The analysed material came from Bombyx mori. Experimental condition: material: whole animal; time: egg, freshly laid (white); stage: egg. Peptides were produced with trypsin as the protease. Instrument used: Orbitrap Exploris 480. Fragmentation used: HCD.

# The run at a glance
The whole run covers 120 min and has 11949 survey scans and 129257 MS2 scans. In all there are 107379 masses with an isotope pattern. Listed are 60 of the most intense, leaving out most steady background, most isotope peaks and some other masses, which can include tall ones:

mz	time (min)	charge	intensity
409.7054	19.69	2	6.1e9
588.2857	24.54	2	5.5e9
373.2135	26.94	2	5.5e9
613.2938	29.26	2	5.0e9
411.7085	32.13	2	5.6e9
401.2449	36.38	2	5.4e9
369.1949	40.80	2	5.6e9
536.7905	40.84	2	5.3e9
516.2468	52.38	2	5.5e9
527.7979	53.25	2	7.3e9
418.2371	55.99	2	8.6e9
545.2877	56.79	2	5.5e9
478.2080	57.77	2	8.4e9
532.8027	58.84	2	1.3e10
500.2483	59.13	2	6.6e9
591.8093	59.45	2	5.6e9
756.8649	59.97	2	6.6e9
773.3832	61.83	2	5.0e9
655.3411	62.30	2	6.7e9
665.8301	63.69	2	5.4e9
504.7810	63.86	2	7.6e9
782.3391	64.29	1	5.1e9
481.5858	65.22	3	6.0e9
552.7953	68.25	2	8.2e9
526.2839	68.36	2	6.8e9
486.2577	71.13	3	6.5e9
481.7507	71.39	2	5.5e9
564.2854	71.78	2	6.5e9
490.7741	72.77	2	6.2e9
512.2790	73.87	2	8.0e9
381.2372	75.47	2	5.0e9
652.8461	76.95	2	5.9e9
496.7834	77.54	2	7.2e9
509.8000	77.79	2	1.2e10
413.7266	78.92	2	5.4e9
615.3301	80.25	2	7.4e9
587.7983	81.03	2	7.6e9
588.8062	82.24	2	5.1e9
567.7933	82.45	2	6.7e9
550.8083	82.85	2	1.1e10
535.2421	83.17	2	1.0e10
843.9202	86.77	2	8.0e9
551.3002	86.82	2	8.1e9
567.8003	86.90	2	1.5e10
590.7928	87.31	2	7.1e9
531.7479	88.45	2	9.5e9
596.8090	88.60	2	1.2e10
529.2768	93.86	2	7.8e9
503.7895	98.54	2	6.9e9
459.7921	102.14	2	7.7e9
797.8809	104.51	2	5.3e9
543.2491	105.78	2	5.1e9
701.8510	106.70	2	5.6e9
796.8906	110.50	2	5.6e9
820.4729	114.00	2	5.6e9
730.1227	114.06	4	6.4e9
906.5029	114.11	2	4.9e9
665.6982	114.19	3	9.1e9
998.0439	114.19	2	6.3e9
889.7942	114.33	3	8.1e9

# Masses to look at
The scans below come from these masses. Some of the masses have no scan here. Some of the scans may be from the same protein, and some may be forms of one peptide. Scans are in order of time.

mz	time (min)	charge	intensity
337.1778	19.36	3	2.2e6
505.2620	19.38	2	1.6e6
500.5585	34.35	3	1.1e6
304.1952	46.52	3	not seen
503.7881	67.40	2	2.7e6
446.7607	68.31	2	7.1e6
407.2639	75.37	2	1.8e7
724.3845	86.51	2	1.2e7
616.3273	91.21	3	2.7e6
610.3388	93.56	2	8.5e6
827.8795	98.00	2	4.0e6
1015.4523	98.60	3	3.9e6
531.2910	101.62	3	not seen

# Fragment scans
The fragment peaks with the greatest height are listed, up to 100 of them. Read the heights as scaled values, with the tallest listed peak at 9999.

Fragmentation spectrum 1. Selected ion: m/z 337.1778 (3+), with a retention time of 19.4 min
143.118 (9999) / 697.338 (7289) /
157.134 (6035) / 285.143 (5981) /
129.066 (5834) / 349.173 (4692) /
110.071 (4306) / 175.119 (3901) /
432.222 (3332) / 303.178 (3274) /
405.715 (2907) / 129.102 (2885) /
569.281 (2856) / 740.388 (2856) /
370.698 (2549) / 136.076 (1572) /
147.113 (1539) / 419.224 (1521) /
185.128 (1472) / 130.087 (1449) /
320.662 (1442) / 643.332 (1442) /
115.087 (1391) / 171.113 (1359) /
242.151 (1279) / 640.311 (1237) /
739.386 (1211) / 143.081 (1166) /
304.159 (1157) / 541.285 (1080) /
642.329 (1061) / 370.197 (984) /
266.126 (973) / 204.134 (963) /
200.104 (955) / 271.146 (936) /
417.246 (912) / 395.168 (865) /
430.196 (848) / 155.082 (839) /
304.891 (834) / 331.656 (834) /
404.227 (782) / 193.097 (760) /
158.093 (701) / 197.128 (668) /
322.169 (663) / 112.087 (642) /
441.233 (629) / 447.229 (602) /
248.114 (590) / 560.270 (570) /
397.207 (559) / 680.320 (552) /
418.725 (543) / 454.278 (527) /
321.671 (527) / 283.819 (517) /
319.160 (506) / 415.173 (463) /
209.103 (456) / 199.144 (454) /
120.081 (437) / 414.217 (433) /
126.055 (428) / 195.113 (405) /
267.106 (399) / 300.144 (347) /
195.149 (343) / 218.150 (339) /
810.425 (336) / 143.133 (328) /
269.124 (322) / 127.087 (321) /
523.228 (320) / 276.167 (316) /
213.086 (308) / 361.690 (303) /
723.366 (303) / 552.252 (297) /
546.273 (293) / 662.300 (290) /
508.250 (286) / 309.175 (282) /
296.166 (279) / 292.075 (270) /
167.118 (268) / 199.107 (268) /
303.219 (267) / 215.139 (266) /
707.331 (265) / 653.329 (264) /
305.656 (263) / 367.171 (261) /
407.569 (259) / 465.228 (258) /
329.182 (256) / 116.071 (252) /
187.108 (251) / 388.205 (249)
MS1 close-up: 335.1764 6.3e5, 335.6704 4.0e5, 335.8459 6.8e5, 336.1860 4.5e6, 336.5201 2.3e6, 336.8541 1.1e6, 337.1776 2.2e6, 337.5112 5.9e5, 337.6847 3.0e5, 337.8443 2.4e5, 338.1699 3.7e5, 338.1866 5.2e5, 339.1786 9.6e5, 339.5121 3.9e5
Possible sequences: {"GAALGAHEQR": 0.99}
Source protein: TOG domain-containing protein (A0A8R2C6M2)
Fragment annotation:
ion	m/z
y1+	175.119
y2+	303.178
y3+	432.222
y4+	569.281
y4++	285.143
y5+	640.311
y5++	320.662
y6+	697.338
y6++	349.173
y7+	810.425
y7++	405.715
y8++	441.233
b2+	129.066
b3+	200.104
y1-NH3+	158.093
y4-NH3+	552.252
internal-AA-CO	115.087
internal-AA	143.081
internal-LG-CO	143.118
internal-AL-CO	157.134
internal-LG	171.113
internal-AL	185.128
internal-AH	209.103
internal-ALG	242.151
internal-GAH	266.126
internal-HEQ	395.168
imm H	110.071
imm R-NH3	112.087

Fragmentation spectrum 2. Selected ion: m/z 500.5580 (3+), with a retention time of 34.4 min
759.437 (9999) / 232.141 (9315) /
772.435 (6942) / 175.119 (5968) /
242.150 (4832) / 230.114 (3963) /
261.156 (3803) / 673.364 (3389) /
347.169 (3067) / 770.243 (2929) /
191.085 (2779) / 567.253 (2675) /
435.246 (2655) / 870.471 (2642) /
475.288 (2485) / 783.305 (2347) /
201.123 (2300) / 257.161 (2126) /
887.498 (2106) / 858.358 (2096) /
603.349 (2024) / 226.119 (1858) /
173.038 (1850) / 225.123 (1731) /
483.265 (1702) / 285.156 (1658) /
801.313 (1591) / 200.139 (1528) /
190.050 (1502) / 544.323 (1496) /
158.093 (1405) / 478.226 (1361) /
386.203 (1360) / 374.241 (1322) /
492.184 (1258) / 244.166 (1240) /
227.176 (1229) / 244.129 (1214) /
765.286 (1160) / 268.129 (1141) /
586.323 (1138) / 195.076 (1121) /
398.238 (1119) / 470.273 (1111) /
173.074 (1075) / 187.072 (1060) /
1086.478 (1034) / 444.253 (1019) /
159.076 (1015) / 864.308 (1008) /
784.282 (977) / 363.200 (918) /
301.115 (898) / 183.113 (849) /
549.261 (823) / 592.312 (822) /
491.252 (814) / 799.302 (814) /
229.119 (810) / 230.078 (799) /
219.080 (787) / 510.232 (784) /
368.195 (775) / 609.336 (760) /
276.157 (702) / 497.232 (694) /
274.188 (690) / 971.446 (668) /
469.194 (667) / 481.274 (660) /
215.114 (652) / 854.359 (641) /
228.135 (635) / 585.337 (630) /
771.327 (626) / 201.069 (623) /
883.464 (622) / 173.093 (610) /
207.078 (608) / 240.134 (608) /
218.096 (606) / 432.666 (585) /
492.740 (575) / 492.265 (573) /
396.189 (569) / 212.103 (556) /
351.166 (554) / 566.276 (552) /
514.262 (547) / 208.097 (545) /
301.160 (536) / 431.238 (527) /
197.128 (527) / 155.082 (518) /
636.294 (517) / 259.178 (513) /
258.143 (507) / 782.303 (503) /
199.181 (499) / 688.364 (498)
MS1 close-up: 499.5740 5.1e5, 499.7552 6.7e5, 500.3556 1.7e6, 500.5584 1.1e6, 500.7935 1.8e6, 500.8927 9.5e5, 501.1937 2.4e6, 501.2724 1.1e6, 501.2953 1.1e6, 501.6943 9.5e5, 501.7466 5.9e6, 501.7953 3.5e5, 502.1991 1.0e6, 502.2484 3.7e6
Possible sequences: {"ADNIDISNEHDEK": 0.90}
Source protein: TOG domain-containing protein (A0A8R2C6M2)
Fragment annotation:
ion	m/z
y2+	276.157
y6+	771.327
y7+	858.358
y8+	971.446
y9+	1086.478
b2+	187.072
b3+	301.115
y2-H2O+	258.143
y4-H2O+	510.232
b4-H2O+	396.189
a2+	159.076
Likely interfering peptide: TQVELQQR/2 at m/z 501.27, with y1+ 175.119, b2+ 230.114, y3+ 431.238, y4+ 544.323, y5+ 673.364, y6+ 772.435

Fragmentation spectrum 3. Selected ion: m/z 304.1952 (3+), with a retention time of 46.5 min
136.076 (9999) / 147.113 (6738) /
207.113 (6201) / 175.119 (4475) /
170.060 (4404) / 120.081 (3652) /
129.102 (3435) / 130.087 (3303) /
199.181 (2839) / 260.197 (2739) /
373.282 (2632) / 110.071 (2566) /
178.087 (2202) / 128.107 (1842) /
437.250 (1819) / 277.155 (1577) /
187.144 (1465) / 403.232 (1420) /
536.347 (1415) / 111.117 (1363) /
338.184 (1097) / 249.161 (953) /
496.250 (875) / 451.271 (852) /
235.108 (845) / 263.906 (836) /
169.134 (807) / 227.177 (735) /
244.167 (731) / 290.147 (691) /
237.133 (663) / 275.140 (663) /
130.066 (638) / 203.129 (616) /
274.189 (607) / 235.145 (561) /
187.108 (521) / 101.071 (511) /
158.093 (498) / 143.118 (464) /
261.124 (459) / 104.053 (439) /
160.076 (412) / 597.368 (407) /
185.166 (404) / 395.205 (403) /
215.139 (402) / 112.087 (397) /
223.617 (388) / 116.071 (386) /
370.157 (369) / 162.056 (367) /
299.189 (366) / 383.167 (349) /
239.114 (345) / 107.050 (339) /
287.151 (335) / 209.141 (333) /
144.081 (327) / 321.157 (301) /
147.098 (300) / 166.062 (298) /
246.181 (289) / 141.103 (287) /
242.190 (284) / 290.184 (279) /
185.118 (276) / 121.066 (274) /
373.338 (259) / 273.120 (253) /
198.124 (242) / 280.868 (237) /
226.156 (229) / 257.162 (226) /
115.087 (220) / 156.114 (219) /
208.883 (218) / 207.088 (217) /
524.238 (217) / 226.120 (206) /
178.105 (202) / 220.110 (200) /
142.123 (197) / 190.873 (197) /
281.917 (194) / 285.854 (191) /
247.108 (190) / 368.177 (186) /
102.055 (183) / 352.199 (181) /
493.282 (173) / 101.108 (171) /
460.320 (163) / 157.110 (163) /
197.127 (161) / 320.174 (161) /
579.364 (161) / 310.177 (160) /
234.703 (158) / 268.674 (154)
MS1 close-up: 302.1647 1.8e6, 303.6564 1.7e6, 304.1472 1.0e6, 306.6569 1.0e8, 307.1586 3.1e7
Possible sequences: {"TLVHTLVK": 0.95}
Source protein: TOG domain-containing protein (A0A8R2C6M2)
Fragment annotation:
ion	m/z
y1+	147.113
y2+	246.181
y5+	597.368
y5++	299.189
b2+	215.139
b4+	451.271
y1-H2O+	129.102
y1-NH3+	130.087
y5-H2O+	579.364
y5-H2O++	290.184
b2-H2O+	197.127
a2+	187.144
imm K	101.108
imm H	110.071

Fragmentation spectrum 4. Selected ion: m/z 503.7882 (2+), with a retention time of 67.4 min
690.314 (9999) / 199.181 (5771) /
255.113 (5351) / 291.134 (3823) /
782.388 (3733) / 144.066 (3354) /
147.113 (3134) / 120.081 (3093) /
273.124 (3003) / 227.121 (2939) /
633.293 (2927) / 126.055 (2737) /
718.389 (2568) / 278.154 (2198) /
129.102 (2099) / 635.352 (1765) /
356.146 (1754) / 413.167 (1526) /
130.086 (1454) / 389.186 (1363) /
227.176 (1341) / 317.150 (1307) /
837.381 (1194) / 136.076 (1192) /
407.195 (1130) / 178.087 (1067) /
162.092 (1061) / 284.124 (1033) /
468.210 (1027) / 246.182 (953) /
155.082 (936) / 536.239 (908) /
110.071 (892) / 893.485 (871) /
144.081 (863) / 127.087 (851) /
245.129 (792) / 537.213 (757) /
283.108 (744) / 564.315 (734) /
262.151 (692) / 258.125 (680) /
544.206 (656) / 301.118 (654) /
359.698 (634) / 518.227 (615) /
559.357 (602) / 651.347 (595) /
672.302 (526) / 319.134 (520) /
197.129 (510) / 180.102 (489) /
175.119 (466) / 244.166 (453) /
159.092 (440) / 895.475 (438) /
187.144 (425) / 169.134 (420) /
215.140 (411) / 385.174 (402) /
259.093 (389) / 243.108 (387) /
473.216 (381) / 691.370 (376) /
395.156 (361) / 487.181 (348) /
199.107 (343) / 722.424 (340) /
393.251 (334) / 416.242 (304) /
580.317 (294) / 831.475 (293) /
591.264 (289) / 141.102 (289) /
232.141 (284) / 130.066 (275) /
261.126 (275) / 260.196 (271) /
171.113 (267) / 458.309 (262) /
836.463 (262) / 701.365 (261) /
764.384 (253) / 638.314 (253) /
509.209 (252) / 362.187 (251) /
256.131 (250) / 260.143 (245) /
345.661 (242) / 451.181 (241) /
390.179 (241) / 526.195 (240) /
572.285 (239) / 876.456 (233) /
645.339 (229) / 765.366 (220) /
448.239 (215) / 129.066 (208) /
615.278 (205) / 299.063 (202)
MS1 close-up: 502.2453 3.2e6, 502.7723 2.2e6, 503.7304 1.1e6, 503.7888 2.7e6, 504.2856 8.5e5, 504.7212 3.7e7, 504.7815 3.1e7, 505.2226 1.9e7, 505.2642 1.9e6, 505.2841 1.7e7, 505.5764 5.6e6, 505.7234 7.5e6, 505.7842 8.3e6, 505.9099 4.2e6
Possible sequences: {"IGNYTLIGR": 0.90}
Source protein: Cytochrome c oxidase assembly factor 7 homolog (A0A8R2HTD5)
Fragment annotation:
ion	m/z
y1+	175.119
y2+	232.141
y4+	458.309
y5+	559.357
y6+	722.424
y7+	836.463
y8+	893.485
b2+	171.113
y8-NH3+	876.456
imm Y	136.076
Likely interfering peptide: LIM(ox)AGNFVK/2 at m/z 504.78, with y1+ 147.113, b2+ 227.176, y2+ 246.182, y3+ 393.251, y5+ 564.315, y6+ 635.352, y7+ 782.388, y8+ 895.475

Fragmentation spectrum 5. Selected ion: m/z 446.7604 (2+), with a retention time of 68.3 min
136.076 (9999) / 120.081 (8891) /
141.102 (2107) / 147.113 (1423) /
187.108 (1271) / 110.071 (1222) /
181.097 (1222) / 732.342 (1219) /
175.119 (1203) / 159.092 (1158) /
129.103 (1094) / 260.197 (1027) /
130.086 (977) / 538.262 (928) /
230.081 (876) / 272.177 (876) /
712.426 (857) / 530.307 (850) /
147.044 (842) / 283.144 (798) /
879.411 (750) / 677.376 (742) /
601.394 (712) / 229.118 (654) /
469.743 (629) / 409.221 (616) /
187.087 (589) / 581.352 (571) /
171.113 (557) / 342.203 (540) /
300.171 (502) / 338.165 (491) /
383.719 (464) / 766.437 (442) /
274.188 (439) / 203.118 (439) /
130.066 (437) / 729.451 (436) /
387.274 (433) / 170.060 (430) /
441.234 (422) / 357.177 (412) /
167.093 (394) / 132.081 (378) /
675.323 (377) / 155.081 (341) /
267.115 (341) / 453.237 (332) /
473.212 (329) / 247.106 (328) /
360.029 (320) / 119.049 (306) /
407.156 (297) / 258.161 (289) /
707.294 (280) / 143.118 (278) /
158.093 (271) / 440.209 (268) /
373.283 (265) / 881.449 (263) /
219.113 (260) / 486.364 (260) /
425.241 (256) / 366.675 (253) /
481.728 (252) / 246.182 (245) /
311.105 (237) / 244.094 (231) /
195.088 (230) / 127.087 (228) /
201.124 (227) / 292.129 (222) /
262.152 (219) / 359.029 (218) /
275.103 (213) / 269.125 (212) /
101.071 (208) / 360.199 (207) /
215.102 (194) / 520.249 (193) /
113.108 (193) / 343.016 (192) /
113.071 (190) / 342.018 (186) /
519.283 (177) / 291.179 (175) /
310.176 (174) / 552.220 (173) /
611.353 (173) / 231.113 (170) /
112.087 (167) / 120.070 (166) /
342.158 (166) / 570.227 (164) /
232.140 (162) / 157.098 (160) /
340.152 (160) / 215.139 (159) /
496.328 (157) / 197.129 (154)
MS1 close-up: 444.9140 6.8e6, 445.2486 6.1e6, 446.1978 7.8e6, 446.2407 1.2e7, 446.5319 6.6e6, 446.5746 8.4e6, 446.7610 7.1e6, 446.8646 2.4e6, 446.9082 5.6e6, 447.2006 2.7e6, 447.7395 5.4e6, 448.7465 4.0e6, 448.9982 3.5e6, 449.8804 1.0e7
Possible sequences: {"YQDLLLK": 0.99}
Source protein: TOG domain-containing protein (A0A8R2C6M2)
Fragment annotation:
ion	m/z
y1+	147.113
y2+	260.197
y3+	373.283
y4+	486.364
y5+	601.394
y6+	729.451
b2+	292.129
b3+	407.156
y1-H2O+	129.103
y1-NH3+	130.086
y6-NH3+	712.426
b2-NH3+	275.103
internal-DLL	342.203
internal-QDL	357.177
imm Q	101.071
imm Y	136.076

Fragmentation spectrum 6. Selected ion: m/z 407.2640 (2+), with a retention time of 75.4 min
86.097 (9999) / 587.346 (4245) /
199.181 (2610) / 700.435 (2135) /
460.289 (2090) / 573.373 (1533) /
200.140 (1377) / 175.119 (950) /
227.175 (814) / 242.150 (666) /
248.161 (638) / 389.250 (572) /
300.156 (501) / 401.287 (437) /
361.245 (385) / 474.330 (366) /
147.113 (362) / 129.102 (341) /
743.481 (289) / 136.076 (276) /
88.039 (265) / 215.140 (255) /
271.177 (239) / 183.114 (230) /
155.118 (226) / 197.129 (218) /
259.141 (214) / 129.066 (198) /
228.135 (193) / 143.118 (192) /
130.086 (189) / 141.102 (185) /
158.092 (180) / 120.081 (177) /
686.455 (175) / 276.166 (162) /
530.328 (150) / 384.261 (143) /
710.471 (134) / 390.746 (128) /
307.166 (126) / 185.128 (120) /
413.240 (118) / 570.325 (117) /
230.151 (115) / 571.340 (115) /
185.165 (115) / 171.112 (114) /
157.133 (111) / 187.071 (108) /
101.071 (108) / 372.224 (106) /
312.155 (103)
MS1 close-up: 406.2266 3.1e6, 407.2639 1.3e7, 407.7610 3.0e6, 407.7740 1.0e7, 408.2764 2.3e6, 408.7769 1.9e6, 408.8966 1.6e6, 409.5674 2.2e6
Possible sequences: {"LLGELLR": 0.50, "ILGELIR": 0.50}
I/L variants: identical fragment masses.
Source protein: TOG domain-containing protein (A0A8R2C6M2)
Fragment annotation for the first candidate:
ion	m/z
y1+	175.119
y3+	401.287
y4+	530.328
y5+	587.346
y6+	700.435
b2+	227.175
b4+	413.240
y1-NH3+	158.092
y2-NH3+	271.177
y3-NH3+	384.261
y5-NH3+	570.325
a2+	199.181
internal-LG-CO	143.118
internal-LG	171.112
internal-GE	187.071
internal-LGE	300.156
imm L/I	86.097
Likely interfering peptide: AGLLALTR/2 at m/z 407.76, with b2+ 129.066, b3+ 242.150, y2+ 276.166, y3+ 389.250, y4+ 460.289, y5+ 573.373, y6+ 686.455, y7+ 743.481

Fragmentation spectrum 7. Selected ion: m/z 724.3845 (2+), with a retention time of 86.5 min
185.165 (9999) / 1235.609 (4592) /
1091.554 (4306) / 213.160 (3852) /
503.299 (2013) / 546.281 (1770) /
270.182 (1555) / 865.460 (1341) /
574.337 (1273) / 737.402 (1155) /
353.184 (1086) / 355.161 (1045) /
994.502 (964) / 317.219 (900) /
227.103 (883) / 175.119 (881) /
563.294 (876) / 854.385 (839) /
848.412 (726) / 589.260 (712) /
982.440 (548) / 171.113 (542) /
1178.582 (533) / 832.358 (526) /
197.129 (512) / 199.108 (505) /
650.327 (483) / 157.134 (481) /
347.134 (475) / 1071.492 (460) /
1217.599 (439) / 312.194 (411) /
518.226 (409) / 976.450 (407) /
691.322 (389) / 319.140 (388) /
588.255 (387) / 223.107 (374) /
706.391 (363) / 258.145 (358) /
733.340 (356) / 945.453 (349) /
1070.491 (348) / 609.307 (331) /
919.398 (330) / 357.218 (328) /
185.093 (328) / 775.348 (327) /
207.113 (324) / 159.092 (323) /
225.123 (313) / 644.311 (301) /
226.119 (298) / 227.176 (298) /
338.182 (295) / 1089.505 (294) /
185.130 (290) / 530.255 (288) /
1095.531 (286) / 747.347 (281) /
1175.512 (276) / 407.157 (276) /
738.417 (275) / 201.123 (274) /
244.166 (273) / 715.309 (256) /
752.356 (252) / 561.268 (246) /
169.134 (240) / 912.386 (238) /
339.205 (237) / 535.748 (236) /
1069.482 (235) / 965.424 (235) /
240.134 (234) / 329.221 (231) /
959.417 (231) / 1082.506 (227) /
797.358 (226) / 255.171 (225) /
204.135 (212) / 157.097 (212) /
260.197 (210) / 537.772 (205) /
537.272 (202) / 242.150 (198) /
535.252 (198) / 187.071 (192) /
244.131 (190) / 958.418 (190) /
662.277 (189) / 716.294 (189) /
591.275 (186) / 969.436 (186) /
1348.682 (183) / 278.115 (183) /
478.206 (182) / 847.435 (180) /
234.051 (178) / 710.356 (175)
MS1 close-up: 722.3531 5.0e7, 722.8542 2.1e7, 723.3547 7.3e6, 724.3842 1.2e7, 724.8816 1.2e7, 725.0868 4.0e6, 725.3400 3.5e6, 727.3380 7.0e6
Possible sequences: {"VIGSPEQYAWGIK": 0.75}
Fragment annotation:
ion	m/z
y2+	260.197
y3+	317.219
y4+	503.299
y5+	574.337
y6+	737.402
y7+	865.460
y8+	994.502
y9+	1091.554
y9++	546.281
y10+	1178.582
y11+	1235.609
y12+	1348.682
b2+	213.160
b3+	270.182
b4+	357.218
y9-H2O++	537.272
y9-NH3++	537.772
y11-H2O+	1217.599
y11-H2O++	609.307
b4-H2O+	339.205
a2+	185.165
a4+	329.221
internal-SP-CO	157.097
internal-IG	171.113
internal-SP	185.093
internal-PE-CO	199.108
internal-PE	227.103
internal-IGS-H2O	240.134
internal-IGS	258.145
internal-PEQ	355.161
internal-YAWG	478.206
internal-PEQY	518.226
internal-PEQYA	589.260
internal-PEQYAW	775.348
imm W	159.092

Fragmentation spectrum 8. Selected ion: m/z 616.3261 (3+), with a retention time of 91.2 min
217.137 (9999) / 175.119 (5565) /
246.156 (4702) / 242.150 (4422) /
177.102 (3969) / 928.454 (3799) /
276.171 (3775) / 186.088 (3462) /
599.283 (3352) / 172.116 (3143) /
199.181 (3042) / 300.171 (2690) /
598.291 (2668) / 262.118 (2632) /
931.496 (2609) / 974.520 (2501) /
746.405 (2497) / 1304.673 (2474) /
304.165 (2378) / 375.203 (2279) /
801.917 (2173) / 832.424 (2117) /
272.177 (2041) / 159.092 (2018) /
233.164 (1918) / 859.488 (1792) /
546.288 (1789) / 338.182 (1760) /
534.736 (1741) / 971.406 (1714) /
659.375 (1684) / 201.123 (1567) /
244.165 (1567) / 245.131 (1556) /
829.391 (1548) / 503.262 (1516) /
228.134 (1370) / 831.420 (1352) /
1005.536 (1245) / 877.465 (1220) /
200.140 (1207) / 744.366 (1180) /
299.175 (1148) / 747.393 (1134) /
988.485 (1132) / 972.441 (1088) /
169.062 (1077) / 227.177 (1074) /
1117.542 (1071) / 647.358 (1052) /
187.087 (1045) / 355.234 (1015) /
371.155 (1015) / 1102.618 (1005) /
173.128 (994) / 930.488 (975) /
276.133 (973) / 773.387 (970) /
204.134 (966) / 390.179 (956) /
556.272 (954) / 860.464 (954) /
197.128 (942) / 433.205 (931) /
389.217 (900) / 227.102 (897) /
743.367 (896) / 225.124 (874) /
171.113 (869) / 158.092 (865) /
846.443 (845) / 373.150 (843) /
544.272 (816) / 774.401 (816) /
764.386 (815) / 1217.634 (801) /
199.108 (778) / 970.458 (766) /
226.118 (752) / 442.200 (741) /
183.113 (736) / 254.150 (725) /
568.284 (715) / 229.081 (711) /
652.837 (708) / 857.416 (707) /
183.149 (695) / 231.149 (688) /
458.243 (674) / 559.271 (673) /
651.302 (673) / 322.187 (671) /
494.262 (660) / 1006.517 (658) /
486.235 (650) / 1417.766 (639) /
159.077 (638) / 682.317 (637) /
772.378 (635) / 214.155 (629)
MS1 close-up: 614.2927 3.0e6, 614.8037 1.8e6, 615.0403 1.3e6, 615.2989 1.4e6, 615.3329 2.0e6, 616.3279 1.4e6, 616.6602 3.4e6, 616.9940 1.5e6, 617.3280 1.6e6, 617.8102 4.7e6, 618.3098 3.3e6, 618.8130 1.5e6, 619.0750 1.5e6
Possible sequences: {"MIGQISDKDLSLLEER": 0.99}
Source protein: TOG domain-containing protein (A0A8R2C6M2)
Fragment annotation:
ion	m/z
y1+	175.119
y2+	304.165
y3+	433.205
y4+	546.288
y5+	659.375
y6+	746.405
y7+	859.488
y8+	974.520
y9+	1102.618
y10+	1217.634
y11+	1304.673
y11++	652.837
y12+	1417.766
y14++	801.917
b2+	245.131
b9+	988.485
y1-NH3+	158.092
b9-H2O+	970.458
b9-NH3++	486.235
a2+	217.137
Likely interfering peptide: IIQLLDEYPK/2 at m/z 616.35, with b2+ 227.177, y2+ 244.165, b3+ 355.234, y5+ 651.302, y6+ 764.386, y7+ 877.465

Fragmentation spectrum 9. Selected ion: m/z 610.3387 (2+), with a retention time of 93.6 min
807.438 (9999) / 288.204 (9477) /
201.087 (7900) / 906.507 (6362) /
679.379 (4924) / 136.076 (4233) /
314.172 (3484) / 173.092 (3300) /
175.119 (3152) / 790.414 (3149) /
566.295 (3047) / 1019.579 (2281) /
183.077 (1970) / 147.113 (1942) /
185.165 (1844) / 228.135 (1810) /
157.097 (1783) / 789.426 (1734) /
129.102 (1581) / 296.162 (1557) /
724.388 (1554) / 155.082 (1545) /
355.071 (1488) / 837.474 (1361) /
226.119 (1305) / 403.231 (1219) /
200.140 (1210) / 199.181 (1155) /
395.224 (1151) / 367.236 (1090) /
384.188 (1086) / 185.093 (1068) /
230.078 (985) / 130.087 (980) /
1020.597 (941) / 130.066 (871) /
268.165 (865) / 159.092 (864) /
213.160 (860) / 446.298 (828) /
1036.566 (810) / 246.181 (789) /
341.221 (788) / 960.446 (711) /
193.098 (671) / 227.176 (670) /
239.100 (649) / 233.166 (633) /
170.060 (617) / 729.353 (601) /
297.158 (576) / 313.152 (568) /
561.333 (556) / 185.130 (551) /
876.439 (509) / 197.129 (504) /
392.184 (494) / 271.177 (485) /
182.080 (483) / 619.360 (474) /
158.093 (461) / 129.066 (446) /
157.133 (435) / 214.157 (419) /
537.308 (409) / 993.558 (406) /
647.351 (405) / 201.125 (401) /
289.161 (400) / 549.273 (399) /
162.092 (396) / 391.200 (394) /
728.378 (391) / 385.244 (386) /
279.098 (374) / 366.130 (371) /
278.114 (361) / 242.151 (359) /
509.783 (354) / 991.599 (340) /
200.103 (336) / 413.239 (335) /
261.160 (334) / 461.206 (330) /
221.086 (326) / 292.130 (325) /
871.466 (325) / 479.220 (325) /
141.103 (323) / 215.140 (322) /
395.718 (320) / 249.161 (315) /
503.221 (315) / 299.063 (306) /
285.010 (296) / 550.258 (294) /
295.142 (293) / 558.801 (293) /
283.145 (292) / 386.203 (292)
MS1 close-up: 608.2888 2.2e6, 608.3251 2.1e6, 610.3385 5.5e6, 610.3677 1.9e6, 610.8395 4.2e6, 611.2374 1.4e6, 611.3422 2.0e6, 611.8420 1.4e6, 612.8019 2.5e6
Possible sequences: {"EALVQLYDLR": 0.99}
Source protein: TOG domain-containing protein (A0A8R2C6M2)
Fragment annotation:
ion	m/z
y1+	175.119
y2+	288.204
y3+	403.231
y4+	566.295
y5+	679.379
y6+	807.438
y7+	906.507
b2+	201.087
b3+	314.172
b4+	413.239
y1-NH3+	158.093
y2-NH3+	271.177
y3-NH3+	386.203
y4-NH3+	549.273
y6-H2O+	789.426
y6-NH3+	790.414
y9-NH3++	537.308
b2-H2O+	183.077
b3-H2O+	296.162
a2+	173.092
a4+	385.244
internal-AL-CO	157.133
internal-AL	185.130
internal-LV-CO	185.165
internal-VQ-CO	200.140
internal-LV	213.160
internal-QL-CO	214.157
internal-VQ	228.135
internal-QL	242.151
internal-YD	279.098
internal-LVQ	341.221
internal-LYD	392.184
imm Y	136.076

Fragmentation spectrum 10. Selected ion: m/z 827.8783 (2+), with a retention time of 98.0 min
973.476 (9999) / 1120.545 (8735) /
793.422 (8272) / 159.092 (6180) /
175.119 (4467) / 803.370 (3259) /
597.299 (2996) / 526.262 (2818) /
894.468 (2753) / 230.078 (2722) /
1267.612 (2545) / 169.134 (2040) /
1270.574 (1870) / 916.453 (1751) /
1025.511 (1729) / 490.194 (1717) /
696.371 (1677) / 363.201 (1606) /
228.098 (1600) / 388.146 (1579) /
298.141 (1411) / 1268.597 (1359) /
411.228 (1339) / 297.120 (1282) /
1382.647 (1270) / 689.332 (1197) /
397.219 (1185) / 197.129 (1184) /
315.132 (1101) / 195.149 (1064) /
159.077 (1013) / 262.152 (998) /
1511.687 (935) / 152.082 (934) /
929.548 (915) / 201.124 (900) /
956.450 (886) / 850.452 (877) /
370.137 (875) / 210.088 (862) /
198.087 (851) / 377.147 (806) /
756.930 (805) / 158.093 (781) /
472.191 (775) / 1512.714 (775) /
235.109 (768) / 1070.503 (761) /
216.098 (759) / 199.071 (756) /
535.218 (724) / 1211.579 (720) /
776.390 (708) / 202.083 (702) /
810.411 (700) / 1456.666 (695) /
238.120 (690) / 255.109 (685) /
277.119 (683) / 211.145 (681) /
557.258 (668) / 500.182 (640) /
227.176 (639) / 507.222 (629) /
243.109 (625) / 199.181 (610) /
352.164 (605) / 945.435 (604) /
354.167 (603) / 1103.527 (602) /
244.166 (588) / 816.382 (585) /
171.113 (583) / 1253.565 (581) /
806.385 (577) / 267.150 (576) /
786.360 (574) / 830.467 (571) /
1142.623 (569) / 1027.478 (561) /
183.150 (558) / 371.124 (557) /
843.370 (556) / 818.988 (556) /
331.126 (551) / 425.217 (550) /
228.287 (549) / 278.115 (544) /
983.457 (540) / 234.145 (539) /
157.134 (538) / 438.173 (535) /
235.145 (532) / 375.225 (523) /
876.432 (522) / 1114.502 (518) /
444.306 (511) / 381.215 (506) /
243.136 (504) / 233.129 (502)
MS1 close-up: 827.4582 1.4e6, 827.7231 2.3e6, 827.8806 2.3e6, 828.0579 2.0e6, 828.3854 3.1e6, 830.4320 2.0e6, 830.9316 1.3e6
Possible sequences: {"GTNDFFGLNYYTSR": 0.99}
Source protein: Myrosinase 1-like (A0A8R2HMQ9)
Fragment annotation:
ion	m/z
y1+	175.119
y2+	262.152
y3+	363.201
y4+	526.262
y5+	689.332
y6+	803.370
y7+	916.453
y8+	973.476
y9+	1120.545
y10+	1267.612
y11+	1382.647
b2+	159.077
b4+	388.146
b5+	535.218
y1-NH3+	158.093
y8-NH3+	956.450
y9-NH3+	1103.527
b3-H2O+	255.109
b4-H2O+	370.137
b4-NH3+	371.124
a5+	507.222
internal-TND	331.126
internal-FFG	352.164
internal-NDF	377.147

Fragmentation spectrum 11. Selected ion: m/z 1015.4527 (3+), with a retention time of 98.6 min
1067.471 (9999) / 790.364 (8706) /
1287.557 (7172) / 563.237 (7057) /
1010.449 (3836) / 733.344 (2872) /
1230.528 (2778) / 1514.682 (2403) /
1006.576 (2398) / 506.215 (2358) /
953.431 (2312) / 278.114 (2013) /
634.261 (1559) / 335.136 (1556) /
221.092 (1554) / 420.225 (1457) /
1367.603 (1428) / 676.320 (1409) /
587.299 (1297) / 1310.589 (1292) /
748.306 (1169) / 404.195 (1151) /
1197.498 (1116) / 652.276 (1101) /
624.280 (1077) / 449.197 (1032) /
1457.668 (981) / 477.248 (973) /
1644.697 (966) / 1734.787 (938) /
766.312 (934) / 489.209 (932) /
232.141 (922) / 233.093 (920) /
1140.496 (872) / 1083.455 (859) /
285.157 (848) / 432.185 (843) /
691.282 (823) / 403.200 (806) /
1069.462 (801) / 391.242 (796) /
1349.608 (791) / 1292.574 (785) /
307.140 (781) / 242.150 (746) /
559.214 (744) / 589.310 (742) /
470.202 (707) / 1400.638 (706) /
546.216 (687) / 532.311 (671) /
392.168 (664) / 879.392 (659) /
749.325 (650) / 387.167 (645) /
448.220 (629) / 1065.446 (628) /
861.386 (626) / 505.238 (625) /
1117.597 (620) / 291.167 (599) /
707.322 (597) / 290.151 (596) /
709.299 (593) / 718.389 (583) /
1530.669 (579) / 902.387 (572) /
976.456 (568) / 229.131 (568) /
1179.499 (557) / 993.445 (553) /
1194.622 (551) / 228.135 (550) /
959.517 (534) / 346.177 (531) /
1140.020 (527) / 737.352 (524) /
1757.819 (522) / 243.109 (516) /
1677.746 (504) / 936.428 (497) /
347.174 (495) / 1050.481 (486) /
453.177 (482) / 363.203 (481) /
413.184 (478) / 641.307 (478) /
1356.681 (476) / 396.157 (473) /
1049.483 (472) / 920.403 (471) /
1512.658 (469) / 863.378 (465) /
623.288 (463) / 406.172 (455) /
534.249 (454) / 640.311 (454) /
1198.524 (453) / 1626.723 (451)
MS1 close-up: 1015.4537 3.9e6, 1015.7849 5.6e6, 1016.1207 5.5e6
Possible sequences: no peptide assigned

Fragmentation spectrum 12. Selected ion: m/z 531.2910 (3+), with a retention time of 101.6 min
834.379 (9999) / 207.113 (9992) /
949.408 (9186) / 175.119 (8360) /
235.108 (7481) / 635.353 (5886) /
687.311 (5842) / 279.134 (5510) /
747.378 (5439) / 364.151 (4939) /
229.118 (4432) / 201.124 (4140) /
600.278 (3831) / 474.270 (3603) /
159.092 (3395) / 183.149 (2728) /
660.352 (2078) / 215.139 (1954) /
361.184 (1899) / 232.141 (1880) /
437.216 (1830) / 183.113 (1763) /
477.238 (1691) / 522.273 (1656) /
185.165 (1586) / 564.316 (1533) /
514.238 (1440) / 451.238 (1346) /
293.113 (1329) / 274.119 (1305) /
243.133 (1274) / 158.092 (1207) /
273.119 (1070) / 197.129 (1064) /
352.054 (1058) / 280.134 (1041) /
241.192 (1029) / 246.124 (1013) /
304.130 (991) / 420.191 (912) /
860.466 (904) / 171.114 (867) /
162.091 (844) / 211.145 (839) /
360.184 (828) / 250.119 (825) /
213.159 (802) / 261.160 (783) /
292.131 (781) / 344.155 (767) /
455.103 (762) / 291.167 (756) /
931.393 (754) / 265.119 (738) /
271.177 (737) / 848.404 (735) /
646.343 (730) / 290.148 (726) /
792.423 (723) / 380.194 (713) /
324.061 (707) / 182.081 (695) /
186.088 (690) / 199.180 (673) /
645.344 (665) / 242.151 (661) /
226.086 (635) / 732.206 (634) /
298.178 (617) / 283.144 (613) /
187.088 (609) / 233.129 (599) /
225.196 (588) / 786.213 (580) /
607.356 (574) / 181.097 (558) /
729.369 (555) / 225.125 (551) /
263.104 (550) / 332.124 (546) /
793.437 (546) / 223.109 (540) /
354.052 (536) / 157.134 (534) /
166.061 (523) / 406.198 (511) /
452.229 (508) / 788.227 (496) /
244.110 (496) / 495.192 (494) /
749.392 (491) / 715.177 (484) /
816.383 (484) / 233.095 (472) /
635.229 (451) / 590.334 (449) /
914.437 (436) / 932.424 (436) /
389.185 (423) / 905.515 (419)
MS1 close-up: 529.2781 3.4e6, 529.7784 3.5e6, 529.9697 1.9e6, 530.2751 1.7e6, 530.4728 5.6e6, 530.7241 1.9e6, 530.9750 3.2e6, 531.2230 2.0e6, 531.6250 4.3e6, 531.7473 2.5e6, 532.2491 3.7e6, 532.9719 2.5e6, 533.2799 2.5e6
Possible sequences: {"IHEALAPISWLEGR": 0.99}
Source protein: THAP4-like heme-binding domain-containing protein (101735771, A0A8R2AVG6)
Fragment annotation:
ion	m/z
y1+	175.119
y2+	232.141
y3+	361.184
y3++	181.097
y4+	474.270
y5+	660.352
y6+	747.378
y7+	860.466
b3+	380.194
b5+	564.316
b6+	635.353
y1-NH3+	158.092
y3-NH3+	344.155
y6-H2O+	729.369
a6+	607.356
internal-PIS	298.178
imm W	159.092
Likely interfering peptide: IDFSYFDR/2 at m/z 531.75, with b2+ 229.118, y2+ 290.148, y3+ 437.216, y4+ 600.278, y5+ 687.311, y6+ 834.379, y7+ 949.408

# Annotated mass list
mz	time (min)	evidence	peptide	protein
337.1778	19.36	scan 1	GAALGAHEQR	TOG domain-containing protein (A0A8R2C6M2)
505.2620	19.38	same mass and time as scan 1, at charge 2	GAALGAHEQR	TOG domain-containing protein (A0A8R2C6M2)
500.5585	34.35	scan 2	ADNIDISNEHDEK	TOG domain-containing protein (A0A8R2C6M2)
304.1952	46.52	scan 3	TLVHTLVK	TOG domain-containing protein (A0A8R2C6M2)
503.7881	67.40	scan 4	IGNYTLIGR	Cytochrome c oxidase assembly factor 7 homolog (A0A8R2HTD5)
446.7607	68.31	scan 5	YQDLLLK	TOG domain-containing protein (A0A8R2C6M2)
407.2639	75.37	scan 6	LLGELLR (I or L uncertain)	TOG domain-containing protein (A0A8R2C6M2)
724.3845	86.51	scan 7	VIGSPEQYAWGIK (uncertain)	-
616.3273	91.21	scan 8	MIGQISDKDLSLLEER	TOG domain-containing protein (A0A8R2C6M2)
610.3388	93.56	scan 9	EALVQLYDLR	TOG domain-containing protein (A0A8R2C6M2)
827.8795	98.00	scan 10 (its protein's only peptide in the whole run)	GTNDFFGLNYYTSR	Myrosinase 1-like (A0A8R2HMQ9) (rests on one peptide)
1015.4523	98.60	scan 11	unlabelled	-
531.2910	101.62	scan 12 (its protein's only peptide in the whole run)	IHEALAPISWLEGR	THAP4-like heme-binding domain-containing protein (A0A8R2AVG6) (rests on one peptide)

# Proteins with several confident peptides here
- Scans 1, 2, 3, 5, 6, 8 and 9: 7 peptides of TOG domain-containing protein (A0A8R2C6M2). These scans cover residues 1375-1390, 1576-1585, 1640-1646, 1707-1713, 1767-1774, 1862-1871 and 1919-1931 of its 2018 residues.